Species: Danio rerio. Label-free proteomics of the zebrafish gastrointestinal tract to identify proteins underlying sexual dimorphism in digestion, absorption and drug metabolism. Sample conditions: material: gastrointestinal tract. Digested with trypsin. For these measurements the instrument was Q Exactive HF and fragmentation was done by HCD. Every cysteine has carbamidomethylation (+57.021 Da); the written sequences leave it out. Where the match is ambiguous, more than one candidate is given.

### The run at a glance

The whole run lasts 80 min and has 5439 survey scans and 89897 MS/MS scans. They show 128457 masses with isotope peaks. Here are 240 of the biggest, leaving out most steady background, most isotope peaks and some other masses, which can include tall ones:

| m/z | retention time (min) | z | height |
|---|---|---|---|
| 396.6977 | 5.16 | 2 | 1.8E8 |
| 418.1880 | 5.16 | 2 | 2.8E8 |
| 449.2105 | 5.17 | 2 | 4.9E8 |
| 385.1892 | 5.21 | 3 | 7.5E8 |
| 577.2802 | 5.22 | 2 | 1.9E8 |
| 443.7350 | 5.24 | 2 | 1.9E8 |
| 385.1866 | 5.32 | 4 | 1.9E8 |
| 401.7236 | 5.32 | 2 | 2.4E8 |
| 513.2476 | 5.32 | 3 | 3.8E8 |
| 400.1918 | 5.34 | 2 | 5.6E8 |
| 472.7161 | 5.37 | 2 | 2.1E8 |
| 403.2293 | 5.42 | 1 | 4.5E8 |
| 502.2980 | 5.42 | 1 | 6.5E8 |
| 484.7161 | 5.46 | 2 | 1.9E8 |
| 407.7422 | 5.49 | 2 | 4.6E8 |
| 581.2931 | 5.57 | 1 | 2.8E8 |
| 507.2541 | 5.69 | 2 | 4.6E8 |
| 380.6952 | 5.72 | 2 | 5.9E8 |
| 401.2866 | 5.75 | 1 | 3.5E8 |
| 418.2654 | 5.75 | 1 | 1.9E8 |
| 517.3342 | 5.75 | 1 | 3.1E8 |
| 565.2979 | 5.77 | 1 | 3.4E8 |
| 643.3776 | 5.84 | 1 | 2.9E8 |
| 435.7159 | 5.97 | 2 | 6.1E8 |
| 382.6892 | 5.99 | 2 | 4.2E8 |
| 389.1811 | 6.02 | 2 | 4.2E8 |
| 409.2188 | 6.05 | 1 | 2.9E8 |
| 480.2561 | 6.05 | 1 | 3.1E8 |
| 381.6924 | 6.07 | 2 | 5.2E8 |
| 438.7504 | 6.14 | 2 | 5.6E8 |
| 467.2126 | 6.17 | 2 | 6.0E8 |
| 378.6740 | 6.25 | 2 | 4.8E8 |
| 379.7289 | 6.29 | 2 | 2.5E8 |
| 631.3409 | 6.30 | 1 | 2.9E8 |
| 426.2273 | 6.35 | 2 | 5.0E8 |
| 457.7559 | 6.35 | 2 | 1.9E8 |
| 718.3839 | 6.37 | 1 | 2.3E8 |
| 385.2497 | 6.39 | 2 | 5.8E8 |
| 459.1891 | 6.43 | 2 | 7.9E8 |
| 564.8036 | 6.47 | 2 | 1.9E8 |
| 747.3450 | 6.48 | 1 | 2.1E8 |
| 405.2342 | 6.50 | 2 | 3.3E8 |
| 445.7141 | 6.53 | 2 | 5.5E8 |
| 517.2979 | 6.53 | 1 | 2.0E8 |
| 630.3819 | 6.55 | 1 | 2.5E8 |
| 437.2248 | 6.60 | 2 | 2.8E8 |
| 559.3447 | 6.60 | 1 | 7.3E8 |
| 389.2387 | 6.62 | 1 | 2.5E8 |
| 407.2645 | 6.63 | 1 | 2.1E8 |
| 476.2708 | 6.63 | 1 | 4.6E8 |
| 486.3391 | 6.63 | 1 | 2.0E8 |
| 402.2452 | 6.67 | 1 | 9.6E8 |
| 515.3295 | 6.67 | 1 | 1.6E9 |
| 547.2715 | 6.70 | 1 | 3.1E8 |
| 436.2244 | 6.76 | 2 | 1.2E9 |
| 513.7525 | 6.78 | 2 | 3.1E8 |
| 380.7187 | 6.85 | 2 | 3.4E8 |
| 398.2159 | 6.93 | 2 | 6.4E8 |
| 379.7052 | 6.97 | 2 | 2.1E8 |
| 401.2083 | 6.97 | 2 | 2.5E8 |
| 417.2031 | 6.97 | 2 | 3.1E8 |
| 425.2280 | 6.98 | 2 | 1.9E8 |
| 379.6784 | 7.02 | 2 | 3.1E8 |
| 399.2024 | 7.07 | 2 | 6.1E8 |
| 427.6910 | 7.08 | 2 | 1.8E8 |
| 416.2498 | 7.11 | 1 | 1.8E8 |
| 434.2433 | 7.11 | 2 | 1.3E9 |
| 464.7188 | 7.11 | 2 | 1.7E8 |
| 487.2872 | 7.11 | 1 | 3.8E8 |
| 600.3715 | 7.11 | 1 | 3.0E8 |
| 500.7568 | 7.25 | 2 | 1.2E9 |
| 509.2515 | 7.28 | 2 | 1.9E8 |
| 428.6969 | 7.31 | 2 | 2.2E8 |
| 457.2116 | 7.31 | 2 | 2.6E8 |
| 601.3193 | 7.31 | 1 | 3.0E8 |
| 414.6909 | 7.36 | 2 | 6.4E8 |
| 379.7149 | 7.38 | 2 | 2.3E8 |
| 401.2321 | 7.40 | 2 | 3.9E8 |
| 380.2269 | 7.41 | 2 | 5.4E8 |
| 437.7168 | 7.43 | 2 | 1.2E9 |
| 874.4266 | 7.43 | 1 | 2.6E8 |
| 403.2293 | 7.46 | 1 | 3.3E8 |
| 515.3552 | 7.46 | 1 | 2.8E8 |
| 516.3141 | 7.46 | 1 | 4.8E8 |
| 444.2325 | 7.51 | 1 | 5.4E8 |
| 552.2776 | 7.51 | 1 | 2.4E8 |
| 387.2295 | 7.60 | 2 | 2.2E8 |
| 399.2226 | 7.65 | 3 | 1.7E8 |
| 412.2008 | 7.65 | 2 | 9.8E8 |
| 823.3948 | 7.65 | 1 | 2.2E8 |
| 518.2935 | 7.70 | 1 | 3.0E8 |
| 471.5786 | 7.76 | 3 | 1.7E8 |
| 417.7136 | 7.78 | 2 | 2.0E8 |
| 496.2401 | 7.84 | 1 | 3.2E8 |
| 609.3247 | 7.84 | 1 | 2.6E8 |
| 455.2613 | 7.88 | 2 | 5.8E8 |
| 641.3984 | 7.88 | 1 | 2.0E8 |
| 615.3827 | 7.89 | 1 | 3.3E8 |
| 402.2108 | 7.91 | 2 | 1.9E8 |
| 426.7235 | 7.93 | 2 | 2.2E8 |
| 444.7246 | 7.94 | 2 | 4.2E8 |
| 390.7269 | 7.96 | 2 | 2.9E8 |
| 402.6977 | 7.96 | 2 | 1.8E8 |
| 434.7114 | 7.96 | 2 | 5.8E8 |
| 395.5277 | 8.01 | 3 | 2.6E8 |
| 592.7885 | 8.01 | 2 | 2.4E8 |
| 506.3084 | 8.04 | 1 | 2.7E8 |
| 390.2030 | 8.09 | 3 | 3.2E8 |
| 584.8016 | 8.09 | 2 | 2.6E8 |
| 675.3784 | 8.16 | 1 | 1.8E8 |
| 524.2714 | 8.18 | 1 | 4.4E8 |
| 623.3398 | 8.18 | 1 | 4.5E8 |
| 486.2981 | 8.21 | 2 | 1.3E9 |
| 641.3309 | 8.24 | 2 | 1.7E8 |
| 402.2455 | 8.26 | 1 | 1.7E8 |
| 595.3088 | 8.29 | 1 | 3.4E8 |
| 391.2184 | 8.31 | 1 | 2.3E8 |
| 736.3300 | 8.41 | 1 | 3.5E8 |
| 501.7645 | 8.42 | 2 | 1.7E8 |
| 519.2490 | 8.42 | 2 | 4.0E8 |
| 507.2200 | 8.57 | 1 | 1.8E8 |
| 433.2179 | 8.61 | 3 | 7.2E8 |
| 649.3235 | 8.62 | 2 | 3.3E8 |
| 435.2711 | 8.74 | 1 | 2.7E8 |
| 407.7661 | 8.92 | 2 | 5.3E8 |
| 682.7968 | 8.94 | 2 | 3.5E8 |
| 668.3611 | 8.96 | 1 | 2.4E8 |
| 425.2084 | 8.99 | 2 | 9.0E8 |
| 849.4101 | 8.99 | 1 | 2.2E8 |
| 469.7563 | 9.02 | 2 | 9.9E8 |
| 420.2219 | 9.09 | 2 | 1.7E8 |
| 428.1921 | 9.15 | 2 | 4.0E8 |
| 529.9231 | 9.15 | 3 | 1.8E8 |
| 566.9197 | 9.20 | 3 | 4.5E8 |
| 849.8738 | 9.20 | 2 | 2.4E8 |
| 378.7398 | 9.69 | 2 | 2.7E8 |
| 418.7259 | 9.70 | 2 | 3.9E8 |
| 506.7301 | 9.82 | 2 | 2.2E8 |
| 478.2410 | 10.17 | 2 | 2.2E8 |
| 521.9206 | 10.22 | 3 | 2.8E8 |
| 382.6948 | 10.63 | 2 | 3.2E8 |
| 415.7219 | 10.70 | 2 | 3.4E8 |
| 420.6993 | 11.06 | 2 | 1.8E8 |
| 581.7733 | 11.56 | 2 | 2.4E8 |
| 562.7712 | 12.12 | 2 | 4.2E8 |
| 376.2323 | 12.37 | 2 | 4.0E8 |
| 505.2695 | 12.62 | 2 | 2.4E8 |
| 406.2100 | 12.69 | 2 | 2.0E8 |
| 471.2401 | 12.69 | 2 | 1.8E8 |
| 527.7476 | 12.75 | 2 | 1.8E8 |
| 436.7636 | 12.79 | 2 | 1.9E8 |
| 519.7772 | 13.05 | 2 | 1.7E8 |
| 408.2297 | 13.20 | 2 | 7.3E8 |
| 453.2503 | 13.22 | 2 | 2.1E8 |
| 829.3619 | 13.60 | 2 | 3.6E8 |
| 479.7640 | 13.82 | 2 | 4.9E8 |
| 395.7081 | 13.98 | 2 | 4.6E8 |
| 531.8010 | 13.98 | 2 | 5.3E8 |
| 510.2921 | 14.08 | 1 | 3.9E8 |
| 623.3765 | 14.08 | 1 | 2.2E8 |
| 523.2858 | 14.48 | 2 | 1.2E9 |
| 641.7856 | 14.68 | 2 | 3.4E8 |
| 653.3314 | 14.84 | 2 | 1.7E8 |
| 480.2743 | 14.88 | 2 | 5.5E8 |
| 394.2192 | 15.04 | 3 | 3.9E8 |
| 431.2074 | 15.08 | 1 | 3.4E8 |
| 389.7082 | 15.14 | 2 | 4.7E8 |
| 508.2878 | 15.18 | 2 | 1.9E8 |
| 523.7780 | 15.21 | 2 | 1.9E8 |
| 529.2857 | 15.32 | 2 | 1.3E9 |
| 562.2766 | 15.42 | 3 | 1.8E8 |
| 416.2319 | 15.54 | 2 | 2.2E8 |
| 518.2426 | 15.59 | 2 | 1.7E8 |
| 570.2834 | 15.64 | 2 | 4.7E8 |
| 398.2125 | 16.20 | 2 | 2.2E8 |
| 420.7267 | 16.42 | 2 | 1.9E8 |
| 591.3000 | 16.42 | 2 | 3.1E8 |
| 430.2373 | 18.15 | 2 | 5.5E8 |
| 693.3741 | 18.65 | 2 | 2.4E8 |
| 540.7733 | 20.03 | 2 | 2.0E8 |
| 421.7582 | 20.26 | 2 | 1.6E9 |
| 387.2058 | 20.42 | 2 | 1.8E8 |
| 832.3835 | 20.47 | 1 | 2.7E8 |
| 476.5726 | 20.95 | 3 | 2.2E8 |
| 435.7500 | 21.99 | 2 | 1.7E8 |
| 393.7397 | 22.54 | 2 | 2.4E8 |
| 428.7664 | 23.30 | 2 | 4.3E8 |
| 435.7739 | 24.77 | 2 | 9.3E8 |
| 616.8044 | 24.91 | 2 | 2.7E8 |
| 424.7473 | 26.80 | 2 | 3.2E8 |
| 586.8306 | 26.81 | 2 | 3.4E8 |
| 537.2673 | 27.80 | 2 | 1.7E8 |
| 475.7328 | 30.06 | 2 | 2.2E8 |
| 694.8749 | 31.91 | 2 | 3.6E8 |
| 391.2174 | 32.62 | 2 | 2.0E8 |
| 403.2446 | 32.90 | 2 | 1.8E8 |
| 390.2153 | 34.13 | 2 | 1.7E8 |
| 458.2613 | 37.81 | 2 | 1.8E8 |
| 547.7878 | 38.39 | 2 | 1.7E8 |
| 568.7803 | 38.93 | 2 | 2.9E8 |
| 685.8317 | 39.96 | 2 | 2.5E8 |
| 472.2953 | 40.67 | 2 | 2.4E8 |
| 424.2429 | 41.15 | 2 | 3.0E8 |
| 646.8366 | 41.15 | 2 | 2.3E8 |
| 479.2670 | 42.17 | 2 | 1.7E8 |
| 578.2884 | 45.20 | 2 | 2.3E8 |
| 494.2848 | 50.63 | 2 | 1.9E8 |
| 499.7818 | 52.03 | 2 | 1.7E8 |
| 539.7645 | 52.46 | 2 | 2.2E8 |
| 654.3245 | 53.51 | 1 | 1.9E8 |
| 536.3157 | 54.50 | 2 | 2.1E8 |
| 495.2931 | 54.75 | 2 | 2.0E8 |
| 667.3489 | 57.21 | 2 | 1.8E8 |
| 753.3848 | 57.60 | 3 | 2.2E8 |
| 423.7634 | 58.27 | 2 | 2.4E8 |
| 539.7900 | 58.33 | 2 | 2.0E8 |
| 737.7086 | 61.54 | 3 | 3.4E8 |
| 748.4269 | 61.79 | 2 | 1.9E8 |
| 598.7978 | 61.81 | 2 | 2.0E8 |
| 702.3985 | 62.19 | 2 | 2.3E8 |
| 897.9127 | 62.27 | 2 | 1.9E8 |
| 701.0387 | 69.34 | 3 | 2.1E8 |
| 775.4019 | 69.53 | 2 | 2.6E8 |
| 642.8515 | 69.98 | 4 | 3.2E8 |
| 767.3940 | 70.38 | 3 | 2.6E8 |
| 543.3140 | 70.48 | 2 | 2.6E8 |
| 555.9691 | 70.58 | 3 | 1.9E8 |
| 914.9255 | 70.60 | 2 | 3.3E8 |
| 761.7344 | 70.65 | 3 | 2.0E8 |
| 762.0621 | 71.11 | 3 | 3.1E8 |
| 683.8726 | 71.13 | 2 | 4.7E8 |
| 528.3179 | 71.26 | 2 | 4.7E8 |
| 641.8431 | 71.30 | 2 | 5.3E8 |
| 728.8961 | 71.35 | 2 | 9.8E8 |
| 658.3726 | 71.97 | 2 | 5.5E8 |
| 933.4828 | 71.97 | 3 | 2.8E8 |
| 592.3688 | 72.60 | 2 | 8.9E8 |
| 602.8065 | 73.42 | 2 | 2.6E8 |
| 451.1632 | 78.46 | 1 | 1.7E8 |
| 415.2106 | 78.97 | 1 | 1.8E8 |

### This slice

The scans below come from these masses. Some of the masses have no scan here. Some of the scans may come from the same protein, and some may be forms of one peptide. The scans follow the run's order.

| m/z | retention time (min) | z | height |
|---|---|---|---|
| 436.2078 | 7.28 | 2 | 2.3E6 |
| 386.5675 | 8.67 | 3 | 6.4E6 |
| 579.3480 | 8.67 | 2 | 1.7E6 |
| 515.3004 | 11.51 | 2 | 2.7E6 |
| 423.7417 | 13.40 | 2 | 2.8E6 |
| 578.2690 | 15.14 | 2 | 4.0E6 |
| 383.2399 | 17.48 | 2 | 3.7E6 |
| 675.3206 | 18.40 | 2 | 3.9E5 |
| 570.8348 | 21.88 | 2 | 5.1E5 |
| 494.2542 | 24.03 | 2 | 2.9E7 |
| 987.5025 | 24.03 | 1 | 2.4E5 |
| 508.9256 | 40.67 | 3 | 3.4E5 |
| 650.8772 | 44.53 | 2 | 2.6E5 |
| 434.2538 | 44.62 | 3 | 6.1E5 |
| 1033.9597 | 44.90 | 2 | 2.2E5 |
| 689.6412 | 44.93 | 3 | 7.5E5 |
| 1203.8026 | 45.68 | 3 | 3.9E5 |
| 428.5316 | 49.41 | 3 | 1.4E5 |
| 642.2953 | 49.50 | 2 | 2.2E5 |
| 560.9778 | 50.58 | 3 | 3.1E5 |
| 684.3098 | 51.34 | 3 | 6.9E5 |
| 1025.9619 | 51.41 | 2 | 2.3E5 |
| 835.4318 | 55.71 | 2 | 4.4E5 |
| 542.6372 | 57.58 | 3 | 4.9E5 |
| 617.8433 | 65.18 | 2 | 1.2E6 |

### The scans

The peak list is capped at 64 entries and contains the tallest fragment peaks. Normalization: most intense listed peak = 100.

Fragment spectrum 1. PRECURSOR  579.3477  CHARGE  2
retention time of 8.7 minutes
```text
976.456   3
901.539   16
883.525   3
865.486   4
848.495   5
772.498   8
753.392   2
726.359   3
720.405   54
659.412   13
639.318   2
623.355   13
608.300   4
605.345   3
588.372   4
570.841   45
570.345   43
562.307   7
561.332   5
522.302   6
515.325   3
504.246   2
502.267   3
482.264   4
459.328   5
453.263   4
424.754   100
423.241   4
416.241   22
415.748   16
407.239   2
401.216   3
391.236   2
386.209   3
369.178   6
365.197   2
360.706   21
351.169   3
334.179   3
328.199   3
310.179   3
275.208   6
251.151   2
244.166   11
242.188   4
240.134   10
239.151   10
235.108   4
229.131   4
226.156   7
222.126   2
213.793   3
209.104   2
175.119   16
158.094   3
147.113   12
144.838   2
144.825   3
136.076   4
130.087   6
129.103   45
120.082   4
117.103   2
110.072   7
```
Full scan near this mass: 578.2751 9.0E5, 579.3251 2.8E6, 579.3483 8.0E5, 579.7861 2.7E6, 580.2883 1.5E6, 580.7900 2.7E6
Fragment assignments: 129.103 = y1-H2O, 130.087 = y1-NH3, 147.113 = y1, 239.151 = b2-H2O, 240.134 = b2-NH3, 275.208 = y2, 369.178 = b3-NH3, 386.209 = b3, 459.328 = y4, 482.264 = b4-NH3, 515.325 = y9++, 570.345 = precursor-H2O++, 570.841 = precursor-NH3++, 588.372 = y5, 659.412 = y6, 753.392 = b7-NH3, 772.498 = y7, 865.486 = b8-H2O, 883.525 = y8-H2O, 901.539 = y8
Assignment: QKEIAEALKK 0.99
Likely also present: VQHASPAASYSHTPER (3+, m/z 579.95): 175.119 = y1, 365.197 = b3, 401.216 = y3, 502.267 = y4, 726.359 = y6, 976.456 = y8

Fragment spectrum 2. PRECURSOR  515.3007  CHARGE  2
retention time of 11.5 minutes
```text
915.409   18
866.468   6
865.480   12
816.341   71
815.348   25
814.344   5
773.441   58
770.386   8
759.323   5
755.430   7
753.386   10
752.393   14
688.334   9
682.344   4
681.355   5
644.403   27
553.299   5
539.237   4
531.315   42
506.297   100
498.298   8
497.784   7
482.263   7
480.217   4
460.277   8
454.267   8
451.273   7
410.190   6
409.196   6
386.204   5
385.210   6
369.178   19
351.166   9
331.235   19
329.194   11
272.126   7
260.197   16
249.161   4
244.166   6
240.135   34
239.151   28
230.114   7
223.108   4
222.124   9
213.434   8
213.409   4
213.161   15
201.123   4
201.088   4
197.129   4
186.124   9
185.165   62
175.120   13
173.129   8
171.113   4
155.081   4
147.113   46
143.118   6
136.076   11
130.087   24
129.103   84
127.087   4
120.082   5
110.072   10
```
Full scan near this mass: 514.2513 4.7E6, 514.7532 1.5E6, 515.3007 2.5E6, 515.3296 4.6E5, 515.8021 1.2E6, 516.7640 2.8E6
Relative to scan 1, the neutral mass is about 128.09 Da lighter. Recurring here: scan 1's b3 and y1. Moved by the same mass: scan 1's y4 to 331.235 (y3 here), y5 to 460.277 (y4 here), y6 to 531.315 (y5 here), y7 to 644.403 (y6 here), y8 to 773.441 (y7 here).
Fragment assignments: 129.103 = y1-H2O, 130.087 = y1-NH3, 147.113 = y1, 201.088 = AE internal, 239.151 = b2-H2O, 240.135 = b2-NH3, 260.197 = y2, 272.126 = AEA internal, 331.235 = y3, 369.178 = b3-NH3, 385.210 = IAEA internal, 386.204 = b3, 451.273 = y8++, 460.277 = y4, 482.263 = b4-NH3, 506.297 = precursor-H2O++, 531.315 = y5, 553.299 = b5-NH3, 644.403 = y6, 681.355 = b6-H2O, 682.344 = b6-NH3, 752.393 = b7-H2O, 753.386 = b7-NH3, 755.430 = y7-H2O, 773.441 = y7, 865.480 = b8-H2O, 866.468 = b8-NH3
Assignment: QKEIAEALK 0.99

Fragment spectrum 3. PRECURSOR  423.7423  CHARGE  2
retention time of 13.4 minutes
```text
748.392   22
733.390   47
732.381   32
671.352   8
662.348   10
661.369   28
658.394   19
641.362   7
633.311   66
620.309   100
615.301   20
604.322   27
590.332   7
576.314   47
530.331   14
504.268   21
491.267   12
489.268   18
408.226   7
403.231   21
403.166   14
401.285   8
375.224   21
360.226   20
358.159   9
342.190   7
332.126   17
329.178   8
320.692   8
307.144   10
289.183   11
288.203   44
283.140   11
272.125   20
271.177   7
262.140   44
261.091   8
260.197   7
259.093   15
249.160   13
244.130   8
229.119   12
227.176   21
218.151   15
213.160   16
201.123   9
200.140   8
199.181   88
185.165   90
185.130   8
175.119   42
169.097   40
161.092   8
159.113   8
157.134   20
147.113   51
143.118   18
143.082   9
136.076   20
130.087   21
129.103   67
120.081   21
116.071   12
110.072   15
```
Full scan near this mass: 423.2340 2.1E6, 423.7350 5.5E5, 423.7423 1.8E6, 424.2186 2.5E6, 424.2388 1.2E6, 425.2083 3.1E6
Fragment assignments: 129.103 = y1-H2O, 130.087 = y1-NH3, 147.113 = y1, 199.181 = a2, 200.140 = y2-H2O, 201.123 = y2-NH3, 218.151 = y2, 227.176 = b2, 271.177 = y3-H2O, 272.125 = EAA internal, 332.126 = MEA internal, 360.226 = y4, 403.166 = MEAA internal, 489.268 = y5, 620.309 = y6, 733.390 = y7
Assignment: IIMEAAAK 0.99

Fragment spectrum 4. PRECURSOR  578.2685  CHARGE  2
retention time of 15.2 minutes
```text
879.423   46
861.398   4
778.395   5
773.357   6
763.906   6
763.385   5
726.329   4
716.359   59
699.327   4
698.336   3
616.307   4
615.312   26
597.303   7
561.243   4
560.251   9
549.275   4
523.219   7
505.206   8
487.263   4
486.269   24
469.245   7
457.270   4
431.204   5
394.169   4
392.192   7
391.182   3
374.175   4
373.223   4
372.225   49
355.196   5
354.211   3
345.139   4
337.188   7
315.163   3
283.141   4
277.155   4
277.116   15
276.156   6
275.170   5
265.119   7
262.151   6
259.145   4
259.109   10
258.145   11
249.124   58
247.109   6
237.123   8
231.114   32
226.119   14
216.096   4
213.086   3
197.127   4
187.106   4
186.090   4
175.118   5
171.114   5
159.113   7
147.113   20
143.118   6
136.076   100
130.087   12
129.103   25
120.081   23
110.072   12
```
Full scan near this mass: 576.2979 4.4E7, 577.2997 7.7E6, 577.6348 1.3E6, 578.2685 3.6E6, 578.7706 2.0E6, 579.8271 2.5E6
Fragment assignments: 120.081 = immonium F, 129.103 = y1-H2O, 130.087 = y1-NH3, 136.076 = immonium Y, 147.113 = y1, 226.119 = PQ internal, 237.123 = YT-CO internal, 247.109 = YT-H2O internal, 249.124 = a2, 258.145 = y2-NH3, 259.109 = b2-H2O, 265.119 = YT internal, 275.170 = y2, 277.116 = b2, 345.139 = TEN internal, 355.196 = y3-NH3, 372.225 = y3, 469.245 = y4-NH3, 486.269 = y4, 523.219 = b4-H2O, 597.303 = y5-H2O, 615.312 = y5, 699.327 = y6-NH3, 716.359 = y6, 879.423 = y7
Assignment: EFYTENPQK 0.99

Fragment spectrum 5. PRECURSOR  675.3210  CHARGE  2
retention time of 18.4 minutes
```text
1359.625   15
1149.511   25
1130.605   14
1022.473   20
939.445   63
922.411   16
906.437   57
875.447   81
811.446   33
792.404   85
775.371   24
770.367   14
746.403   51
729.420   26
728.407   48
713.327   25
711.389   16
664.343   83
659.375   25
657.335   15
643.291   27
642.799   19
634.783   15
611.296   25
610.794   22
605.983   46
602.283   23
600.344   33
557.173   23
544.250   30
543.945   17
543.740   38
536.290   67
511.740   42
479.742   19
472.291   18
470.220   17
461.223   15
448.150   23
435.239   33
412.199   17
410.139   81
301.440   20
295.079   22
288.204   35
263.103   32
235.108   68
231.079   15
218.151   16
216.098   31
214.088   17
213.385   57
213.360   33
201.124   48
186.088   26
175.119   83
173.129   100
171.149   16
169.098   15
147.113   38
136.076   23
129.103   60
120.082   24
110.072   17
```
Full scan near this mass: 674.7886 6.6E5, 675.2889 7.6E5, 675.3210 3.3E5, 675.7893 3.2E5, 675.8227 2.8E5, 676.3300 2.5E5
Fragment assignments: 129.103 = y1-H2O, 147.113 = y1, 173.129 = a2, 201.124 = b2, 218.151 = y2, 659.375 = y6, 746.403 = y7, 906.437 = y8
Assignment: SLDQCSAELQAK 0.99

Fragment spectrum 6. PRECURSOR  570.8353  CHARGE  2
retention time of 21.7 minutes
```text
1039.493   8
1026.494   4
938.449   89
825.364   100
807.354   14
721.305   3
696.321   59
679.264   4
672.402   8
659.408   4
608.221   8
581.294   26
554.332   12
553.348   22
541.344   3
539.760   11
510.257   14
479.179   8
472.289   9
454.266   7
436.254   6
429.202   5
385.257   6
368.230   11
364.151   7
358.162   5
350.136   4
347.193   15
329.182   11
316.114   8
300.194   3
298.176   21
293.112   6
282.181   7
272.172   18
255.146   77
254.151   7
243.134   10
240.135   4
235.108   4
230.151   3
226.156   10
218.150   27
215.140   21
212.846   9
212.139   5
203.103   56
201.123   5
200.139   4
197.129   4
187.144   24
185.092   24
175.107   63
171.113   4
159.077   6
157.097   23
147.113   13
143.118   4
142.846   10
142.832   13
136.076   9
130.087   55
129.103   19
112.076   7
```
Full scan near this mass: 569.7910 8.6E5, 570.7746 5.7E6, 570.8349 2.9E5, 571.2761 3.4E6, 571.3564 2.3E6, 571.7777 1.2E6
Fragment assignments: 129.103 = y1-H2O, 130.087 = y1-NH3, 147.113 = y1, 212.139 = a2, 240.135 = b2, 659.408 = y6
Assignment: (pyro)-QKEIAEALKK 0.45 / GLQKELSLPR 0.40

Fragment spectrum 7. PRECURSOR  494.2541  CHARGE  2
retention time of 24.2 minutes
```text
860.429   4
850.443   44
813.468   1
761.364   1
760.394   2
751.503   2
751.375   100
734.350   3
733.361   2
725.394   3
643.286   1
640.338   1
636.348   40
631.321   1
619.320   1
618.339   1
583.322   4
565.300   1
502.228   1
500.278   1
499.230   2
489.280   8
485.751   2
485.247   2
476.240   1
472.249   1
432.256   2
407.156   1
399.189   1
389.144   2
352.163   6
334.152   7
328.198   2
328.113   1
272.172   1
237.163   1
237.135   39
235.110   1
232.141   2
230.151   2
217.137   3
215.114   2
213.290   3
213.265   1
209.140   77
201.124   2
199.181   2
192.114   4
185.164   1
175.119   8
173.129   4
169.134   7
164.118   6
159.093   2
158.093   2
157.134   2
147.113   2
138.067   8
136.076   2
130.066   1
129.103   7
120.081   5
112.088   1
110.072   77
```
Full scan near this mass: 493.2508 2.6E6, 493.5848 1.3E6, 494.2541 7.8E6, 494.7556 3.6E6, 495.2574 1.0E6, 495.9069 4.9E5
Fragment assignments: 110.072 = immonium H, 112.088 = immonium R-NH3, 120.081 = immonium F, 158.093 = y1-NH3, 173.129 = SL-CO internal, 175.119 = y1, 201.124 = SL internal, 209.140 = a2, 215.114 = y2-NH3, 232.141 = y2, 237.135 = b2, 328.198 = y3-NH3, 334.152 = b3-H2O, 352.163 = b3, 407.156 = DFGS internal, 432.256 = y4, 472.249 = y5-NH3, 485.247 = precursor-H2O++, 485.751 = precursor-H2O++ M+1, 489.280 = y5, 499.230 = b4, 618.339 = y6-H2O, 619.320 = y6-NH3, 636.348 = y6, 643.286 = b6, 733.361 = y7-H2O, 734.350 = y7-NH3, 751.375 = y7, 850.443 = y8
Assignment: HVDFGSLGR 0.99

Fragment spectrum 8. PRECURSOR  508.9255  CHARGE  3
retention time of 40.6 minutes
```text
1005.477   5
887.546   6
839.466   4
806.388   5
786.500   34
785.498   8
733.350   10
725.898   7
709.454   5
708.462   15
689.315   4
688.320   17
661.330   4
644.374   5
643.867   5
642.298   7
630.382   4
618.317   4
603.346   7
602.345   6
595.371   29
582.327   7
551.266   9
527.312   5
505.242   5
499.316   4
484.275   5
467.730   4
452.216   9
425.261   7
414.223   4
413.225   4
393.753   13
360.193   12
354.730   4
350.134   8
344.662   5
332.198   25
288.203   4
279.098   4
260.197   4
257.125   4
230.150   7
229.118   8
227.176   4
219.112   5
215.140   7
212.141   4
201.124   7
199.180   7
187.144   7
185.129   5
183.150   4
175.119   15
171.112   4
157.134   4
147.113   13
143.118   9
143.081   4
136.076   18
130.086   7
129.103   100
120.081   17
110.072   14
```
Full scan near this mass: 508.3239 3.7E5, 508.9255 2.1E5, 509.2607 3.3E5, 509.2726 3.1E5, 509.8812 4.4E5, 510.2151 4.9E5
Fragment assignments: 110.072 = immonium H, 120.081 = immonium F, 136.076 = immonium Y, 175.119 = y1, 344.662 = y5++, 467.730 = y7++, 551.266 = y4, 618.317 = b10++, 642.298 = y10++, 688.320 = y5, 1005.477 = y8
Assignment: LKDYAFVHFNDR 0.99

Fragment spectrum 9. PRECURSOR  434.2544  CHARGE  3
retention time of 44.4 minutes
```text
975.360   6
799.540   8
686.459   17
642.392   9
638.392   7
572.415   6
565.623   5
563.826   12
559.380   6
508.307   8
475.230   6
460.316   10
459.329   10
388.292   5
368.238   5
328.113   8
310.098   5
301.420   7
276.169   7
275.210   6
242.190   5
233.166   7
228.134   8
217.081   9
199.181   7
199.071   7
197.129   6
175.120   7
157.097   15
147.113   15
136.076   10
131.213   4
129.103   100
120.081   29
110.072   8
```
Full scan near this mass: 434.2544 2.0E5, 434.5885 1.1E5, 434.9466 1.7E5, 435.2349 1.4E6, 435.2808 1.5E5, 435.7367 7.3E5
Fragment assignments: 129.103 = a2, 147.113 = y1, 157.097 = b2, 199.071 = ES-H2O internal, 217.081 = ES internal, 228.134 = IN internal, 275.210 = y2, 388.292 = y3, 459.329 = y4, 508.307 = y9++, 563.826 = y10-H2O++, 572.415 = y5, 686.459 = y6, 799.540 = y7
Assignment: GVESEINLALKK 0.99

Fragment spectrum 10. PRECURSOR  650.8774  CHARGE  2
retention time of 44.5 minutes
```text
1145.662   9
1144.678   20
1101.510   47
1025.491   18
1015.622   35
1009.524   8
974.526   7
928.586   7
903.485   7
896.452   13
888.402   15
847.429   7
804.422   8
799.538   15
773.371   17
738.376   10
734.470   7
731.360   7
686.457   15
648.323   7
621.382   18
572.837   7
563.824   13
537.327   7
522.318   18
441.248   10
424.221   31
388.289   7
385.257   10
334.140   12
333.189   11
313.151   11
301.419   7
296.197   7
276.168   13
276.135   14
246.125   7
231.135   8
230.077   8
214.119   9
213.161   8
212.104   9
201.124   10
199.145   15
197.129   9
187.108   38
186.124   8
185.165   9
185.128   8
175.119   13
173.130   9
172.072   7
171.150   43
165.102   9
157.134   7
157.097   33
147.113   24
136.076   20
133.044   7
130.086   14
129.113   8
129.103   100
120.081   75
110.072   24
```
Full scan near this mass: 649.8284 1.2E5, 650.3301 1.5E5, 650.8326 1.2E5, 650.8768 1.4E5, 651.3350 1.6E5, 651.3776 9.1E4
Same neutral mass as scan 9, at another charge and at about the same time. The peaks in common include scan 9's b2, y1, y3, y6 and y7.
Fragment assignments: 129.103 = a2, 130.086 = y1-NH3, 147.113 = y1, 157.097 = b2, 388.289 = y3, 563.824 = y10-H2O++, 572.837 = y10++, 686.457 = y6, 799.538 = y7, 896.452 = b9-NH3, 928.586 = y8, 1009.524 = b10-NH3, 1015.622 = y9, 1144.678 = y10
Assignment: GVESEINLALKK 0.99

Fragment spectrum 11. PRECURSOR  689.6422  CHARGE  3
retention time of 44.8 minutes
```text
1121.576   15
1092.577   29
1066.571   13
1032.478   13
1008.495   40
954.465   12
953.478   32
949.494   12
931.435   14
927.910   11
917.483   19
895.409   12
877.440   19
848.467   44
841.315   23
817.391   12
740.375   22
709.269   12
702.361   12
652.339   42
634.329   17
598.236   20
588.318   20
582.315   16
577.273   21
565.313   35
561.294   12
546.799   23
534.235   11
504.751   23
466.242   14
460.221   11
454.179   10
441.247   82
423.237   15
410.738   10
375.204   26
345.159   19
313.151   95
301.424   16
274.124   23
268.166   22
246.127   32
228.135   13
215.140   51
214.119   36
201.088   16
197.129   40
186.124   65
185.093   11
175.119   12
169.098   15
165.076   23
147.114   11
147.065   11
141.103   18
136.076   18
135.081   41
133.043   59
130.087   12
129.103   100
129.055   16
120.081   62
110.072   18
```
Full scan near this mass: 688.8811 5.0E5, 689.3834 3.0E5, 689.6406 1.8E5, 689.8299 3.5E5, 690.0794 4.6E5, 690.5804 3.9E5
Fragment assignments: 110.072 = immonium H, 120.081 = immonium F, 129.103 = y1-H2O, 130.087 = y1-NH3, 133.043 = immonium C(cam), 147.114 = y1, 186.124 = a2, 214.119 = b2, 454.179 = y3, 534.235 = y5-CH4SO, 598.236 = y5, 709.269 = y6-NH3, 841.315 = y7, 953.478 = b8, 1066.571 = b9
Assignment: NVVFHQLDICDQGSCM(ox)K 0.90

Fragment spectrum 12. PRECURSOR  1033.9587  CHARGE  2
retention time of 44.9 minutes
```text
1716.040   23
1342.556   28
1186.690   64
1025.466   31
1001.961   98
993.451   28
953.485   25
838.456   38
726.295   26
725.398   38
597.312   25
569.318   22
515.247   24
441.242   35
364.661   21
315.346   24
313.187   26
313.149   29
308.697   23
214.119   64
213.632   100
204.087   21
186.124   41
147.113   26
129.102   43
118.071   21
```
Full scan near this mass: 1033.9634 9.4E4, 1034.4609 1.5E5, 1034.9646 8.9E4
The same neutral mass as scan 11, in a different charge state and at about the same time. Recurring here: that scan's b2, b8 and y1.
Fragment assignments: 129.102 = y1-H2O, 147.113 = y1, 186.124 = a2, 214.119 = b2, 313.187 = b3, 569.318 = a5, 597.312 = b5, 726.295 = y6, 838.456 = b7, 953.485 = b8, 1001.961 = precursor-CH4SO++, 1342.556 = y11
Assignment: NVVFHQLDICDQGSCM(ox)K 0.99

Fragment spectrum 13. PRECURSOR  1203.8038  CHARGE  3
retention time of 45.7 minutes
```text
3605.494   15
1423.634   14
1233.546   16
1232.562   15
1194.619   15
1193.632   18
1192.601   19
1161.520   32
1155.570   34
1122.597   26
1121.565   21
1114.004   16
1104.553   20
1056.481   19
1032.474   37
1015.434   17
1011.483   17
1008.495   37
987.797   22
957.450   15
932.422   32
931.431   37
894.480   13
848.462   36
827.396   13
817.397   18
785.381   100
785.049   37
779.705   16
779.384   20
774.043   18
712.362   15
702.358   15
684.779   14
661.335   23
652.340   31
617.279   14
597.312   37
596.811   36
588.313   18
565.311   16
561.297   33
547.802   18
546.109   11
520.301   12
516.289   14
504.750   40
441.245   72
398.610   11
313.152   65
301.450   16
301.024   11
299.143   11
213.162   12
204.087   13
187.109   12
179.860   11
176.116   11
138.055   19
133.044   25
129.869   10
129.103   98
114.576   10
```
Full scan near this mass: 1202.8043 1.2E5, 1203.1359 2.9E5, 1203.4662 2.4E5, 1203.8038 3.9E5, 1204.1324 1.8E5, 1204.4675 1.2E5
Fragment assignments: no assignments
Assignment: unassigned

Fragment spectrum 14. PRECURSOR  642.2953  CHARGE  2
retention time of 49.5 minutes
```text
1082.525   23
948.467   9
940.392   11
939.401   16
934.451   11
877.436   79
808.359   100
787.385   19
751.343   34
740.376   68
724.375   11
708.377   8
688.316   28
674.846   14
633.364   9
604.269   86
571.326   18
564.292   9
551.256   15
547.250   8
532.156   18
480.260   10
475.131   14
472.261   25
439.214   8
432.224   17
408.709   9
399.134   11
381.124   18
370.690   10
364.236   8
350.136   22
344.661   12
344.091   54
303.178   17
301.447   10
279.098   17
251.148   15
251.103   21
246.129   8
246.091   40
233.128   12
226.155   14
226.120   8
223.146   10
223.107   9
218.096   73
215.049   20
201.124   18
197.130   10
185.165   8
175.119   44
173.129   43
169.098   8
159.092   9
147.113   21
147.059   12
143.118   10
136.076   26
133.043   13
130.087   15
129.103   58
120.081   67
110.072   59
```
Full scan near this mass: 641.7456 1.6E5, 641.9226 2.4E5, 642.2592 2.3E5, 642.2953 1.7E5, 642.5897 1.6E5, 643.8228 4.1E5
Relative to scan 8, this peptide measures about 241.18 Da lighter. Shared peaks include that scan's y1, y4, y5 and y5++.
Fragment assignments: 110.072 = immonium H, 120.081 = immonium F, 136.076 = immonium Y, 175.119 = y1, 251.103 = a2, 279.098 = b2, 344.661 = y5++, 350.136 = b3, 551.256 = y4, 688.316 = y5, 787.385 = y6, 934.451 = y7
Assignment: DYAFVHFNDR 0.99

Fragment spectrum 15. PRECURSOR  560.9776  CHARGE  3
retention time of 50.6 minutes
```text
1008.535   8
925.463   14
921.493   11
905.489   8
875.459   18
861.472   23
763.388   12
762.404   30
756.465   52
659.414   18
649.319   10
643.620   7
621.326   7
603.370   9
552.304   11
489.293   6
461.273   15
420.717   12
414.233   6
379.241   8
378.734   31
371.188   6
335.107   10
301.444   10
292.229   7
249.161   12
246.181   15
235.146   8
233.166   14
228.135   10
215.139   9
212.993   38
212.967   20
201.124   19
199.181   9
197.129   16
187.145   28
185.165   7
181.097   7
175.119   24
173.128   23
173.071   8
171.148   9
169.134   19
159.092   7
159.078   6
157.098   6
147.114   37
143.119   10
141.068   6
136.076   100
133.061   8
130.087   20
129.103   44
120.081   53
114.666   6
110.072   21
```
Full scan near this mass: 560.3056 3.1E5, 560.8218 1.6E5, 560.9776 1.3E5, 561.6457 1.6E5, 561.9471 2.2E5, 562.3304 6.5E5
Fragment assignments: 129.103 = y1-H2O, 130.087 = y1-NH3, 136.076 = immonium Y, 147.114 = y1, 246.181 = y2, 249.161 = a2, 378.734 = y8++, 461.273 = y5, 621.326 = a5, 649.319 = b5, 659.414 = y7, 756.465 = y8, 762.404 = b6, 925.463 = b7
Assignment: YLDKELYPVVTGGVK 0.99

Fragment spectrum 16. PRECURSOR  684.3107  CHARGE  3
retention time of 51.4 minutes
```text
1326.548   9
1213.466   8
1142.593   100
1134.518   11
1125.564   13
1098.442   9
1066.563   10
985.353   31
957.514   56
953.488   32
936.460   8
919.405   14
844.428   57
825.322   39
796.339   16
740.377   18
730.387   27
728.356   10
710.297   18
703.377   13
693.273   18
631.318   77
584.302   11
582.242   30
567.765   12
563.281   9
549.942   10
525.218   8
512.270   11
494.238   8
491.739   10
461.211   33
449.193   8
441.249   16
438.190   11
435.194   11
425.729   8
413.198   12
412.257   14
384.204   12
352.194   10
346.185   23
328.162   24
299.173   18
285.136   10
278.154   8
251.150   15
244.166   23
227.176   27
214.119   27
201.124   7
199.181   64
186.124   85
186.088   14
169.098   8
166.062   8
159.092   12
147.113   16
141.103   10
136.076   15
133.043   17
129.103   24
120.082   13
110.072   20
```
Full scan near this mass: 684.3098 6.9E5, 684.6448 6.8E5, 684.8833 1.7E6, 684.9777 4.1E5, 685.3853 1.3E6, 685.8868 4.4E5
Against scan 12, this peptide measures about 15.99 Da lighter. Recurring here: scan 12's b2, b8 and y1. Shifted by that mass: that scan's y6 to 710.297, y11 to 1326.548.
Fragment assignments: 110.072 = immonium H, 120.082 = immonium F, 129.103 = y1-H2O, 133.043 = immonium C(cam), 147.113 = y1, 186.124 = a2, 214.119 = b2, 278.154 = y2, 384.204 = VFH internal, 438.190 = y3, 494.238 = HQLD internal, 525.218 = y4, 582.242 = y5, 693.273 = y6-NH3, 710.297 = y6, 796.339 = y13++, 825.322 = y7, 919.405 = y15++, 936.460 = b8-NH3, 953.488 = b8, 985.353 = y8, 1066.563 = b9, 1098.442 = y9, 1213.466 = y10, 1326.548 = y11
Assignment: NVVFHQLDICDQGSCMK 0.99

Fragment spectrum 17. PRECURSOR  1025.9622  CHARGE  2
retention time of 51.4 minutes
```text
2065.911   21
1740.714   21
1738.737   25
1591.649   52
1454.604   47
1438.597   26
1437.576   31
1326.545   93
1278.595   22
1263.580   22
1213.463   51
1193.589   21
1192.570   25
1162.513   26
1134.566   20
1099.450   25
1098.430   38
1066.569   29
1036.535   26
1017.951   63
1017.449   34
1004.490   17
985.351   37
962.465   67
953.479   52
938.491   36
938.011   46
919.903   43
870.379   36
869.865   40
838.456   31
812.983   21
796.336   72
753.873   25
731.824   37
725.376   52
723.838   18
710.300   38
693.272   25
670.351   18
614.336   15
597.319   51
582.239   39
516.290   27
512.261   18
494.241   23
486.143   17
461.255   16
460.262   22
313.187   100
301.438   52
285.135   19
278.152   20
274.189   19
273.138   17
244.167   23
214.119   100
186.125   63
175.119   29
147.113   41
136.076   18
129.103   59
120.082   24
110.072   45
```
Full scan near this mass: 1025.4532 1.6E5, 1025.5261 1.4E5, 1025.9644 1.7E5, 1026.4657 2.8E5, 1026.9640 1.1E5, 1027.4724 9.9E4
The same neutral mass as scan 16, in a different charge state and at about the same time. Shared peaks include scan 16's y2, y5, y6, y8, y9, y10, y11 and y13++.
Fragment assignments: 110.072 = immonium H, 120.082 = immonium F, 129.103 = y1-H2O, 147.113 = y1, 186.125 = a2, 214.119 = b2, 278.152 = y2, 285.135 = FH internal, 313.187 = b3, 460.262 = b4, 512.261 = VFHQ internal, 582.239 = y5, 597.319 = b5, 693.272 = y6-NH3, 710.300 = y6, 725.376 = b6, 796.336 = y13++, 838.456 = b7, 869.865 = y14++, 953.479 = b8, 985.351 = y8, 1017.449 = precursor-NH3++, 1017.951 = precursor-NH3++ M+1, 1066.569 = b9, 1098.430 = y9, 1213.463 = y10, 1326.545 = y11, 1437.576 = y12-NH3, 1454.604 = y12, 1591.649 = y13, 1738.737 = y14
Assignment: NVVFHQLDICDQGSCMK 0.99

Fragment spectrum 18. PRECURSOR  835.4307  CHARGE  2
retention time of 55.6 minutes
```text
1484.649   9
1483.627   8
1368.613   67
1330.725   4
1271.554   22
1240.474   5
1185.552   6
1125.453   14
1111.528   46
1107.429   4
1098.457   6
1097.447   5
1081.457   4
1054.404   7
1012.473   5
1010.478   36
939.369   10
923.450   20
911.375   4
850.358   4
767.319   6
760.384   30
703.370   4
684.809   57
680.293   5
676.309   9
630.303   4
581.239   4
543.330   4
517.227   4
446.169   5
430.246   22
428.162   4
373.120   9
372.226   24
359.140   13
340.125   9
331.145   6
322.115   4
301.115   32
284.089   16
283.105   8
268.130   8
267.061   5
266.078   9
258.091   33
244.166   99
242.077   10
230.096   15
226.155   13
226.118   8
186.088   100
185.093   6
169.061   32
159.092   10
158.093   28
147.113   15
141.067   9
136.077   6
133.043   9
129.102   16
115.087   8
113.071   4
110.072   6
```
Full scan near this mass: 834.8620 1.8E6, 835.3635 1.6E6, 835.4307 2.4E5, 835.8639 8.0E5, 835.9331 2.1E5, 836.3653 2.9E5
Fragment assignments: no assignments
Assignment: none found

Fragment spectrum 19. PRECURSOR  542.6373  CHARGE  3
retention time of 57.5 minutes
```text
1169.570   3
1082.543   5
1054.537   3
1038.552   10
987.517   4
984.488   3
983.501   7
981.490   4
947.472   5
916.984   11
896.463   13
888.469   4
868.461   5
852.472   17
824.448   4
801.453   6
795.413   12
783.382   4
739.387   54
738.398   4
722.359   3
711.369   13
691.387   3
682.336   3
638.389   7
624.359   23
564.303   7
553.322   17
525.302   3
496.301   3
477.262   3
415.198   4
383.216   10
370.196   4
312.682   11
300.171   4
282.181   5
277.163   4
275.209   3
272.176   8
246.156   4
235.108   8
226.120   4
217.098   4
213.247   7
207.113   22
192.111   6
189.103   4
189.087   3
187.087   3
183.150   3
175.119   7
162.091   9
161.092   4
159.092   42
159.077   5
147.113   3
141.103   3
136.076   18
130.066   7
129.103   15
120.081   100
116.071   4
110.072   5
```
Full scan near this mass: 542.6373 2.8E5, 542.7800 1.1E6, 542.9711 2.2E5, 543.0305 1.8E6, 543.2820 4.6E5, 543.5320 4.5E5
Fragment assignments: 120.081 = immonium F, 129.103 = y1-H2O, 136.076 = immonium Y, 147.113 = y1, 162.091 = b3-H2O++, 226.120 = b2-H2O, 275.209 = y2, 282.181 = PLA internal, 525.302 = b5, 564.303 = y5, 638.389 = b6, 691.387 = y12++, 711.369 = y6, 801.453 = b7, 824.448 = y7, 987.517 = y8
Assignment: DKPLALYIFSSDKK via the M+1 peak 0.99

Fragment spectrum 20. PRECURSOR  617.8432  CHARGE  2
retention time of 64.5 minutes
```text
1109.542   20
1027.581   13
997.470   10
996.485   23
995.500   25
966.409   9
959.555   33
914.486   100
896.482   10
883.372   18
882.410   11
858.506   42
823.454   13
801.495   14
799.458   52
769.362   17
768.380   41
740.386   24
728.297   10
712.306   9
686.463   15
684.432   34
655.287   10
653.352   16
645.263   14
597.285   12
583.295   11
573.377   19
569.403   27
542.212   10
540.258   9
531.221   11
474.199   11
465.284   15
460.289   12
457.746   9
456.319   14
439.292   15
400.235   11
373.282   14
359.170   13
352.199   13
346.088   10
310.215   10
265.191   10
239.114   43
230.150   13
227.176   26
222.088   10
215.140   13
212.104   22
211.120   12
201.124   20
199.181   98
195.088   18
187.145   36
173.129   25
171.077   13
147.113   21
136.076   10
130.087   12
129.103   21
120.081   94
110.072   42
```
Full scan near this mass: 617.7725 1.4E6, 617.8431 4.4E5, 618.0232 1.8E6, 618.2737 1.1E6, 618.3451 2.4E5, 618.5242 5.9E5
Fragment assignments: 120.081 = immonium F, 359.170 = b4-H2O, 460.289 = y4, 531.221 = b6-H2O, 573.377 = y5, 686.463 = y6, 801.495 = y7, 858.506 = y8, 959.555 = y9
Assignment: AGFTGDILLTAR 0.99

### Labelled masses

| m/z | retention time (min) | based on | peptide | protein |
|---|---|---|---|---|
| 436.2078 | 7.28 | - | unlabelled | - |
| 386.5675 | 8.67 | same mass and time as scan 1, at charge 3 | QKEIAEALKK | aldh3a2b |
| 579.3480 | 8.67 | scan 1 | QKEIAEALKK | aldh3a2b |
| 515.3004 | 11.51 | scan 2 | QKEIAEALK | aldh3a2b |
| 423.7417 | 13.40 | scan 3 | IIMEAAAK | aldh3a2b |
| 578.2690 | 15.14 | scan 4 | EFYTENPQK | aldh3a2b |
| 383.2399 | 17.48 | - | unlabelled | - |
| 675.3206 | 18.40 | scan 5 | SLDQCSAELQAK | cbr1l |
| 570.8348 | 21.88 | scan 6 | (pyro)-QKEIAEALKK (only a guess) | aldh3a2b, if the peptide is right |
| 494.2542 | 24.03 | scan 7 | HVDFGSLGR | aldh3a2b |
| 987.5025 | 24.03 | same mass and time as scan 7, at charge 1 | HVDFGSLGR | aldh3a2b |
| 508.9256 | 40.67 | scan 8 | LKDYAFVHFNDR | syncrip |
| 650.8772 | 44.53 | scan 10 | GVESEINLALKK | aldh3a2b |
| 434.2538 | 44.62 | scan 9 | GVESEINLALKK | aldh3a2b |
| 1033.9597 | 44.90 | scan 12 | NVVFHQLDICDQGSCM(ox)K | cbr1l |
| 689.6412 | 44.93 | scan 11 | NVVFHQLDICDQGSCM(ox)K | cbr1l |
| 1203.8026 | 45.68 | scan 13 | unlabelled | - |
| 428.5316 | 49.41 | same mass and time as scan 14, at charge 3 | DYAFVHFNDR | syncrip |
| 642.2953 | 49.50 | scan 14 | DYAFVHFNDR | syncrip |
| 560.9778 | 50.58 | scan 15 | YLDKELYPVVTGGVK | aldh3a2b |
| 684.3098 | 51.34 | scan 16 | NVVFHQLDICDQGSCMK | cbr1l |
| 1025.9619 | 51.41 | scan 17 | NVVFHQLDICDQGSCMK | cbr1l |
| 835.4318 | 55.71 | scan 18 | unlabelled | - |
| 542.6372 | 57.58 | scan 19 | DKPLALYIFSSDKK via the M+1 peak | aldh3a2b |
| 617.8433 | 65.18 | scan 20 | AGFTGDILLTAR | cbr1l |

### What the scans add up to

- Scans 1, 2, 3, 4, 7, 9, 10, 15 and 19: 8 peptides of Aldehyde dehydrogenase family 3 member A2b isoform X1 (aldh3a2b, A0AC58I8M7). These scans cover residues 41-50, 66-77, 157-171, 195-202, 270-278, 359-372 and 461-469 of its 490 residues. Scan 6 may belong here too.
- Scans 5, 11, 12, 16, 17 and 20: 3 peptides of carbonyl reductase (NADPH) (cbr1l, A0A8N7UZW2). These scans cover residues 26-37, 56-72 and 146-157 of its 277 residues.
- Scans 8 and 14: 2 peptides of Heterogeneous nuclear ribonucleoprotein Q (syncrip, Q6NUZ3). These scans cover residues 370-381 of its 630 residues.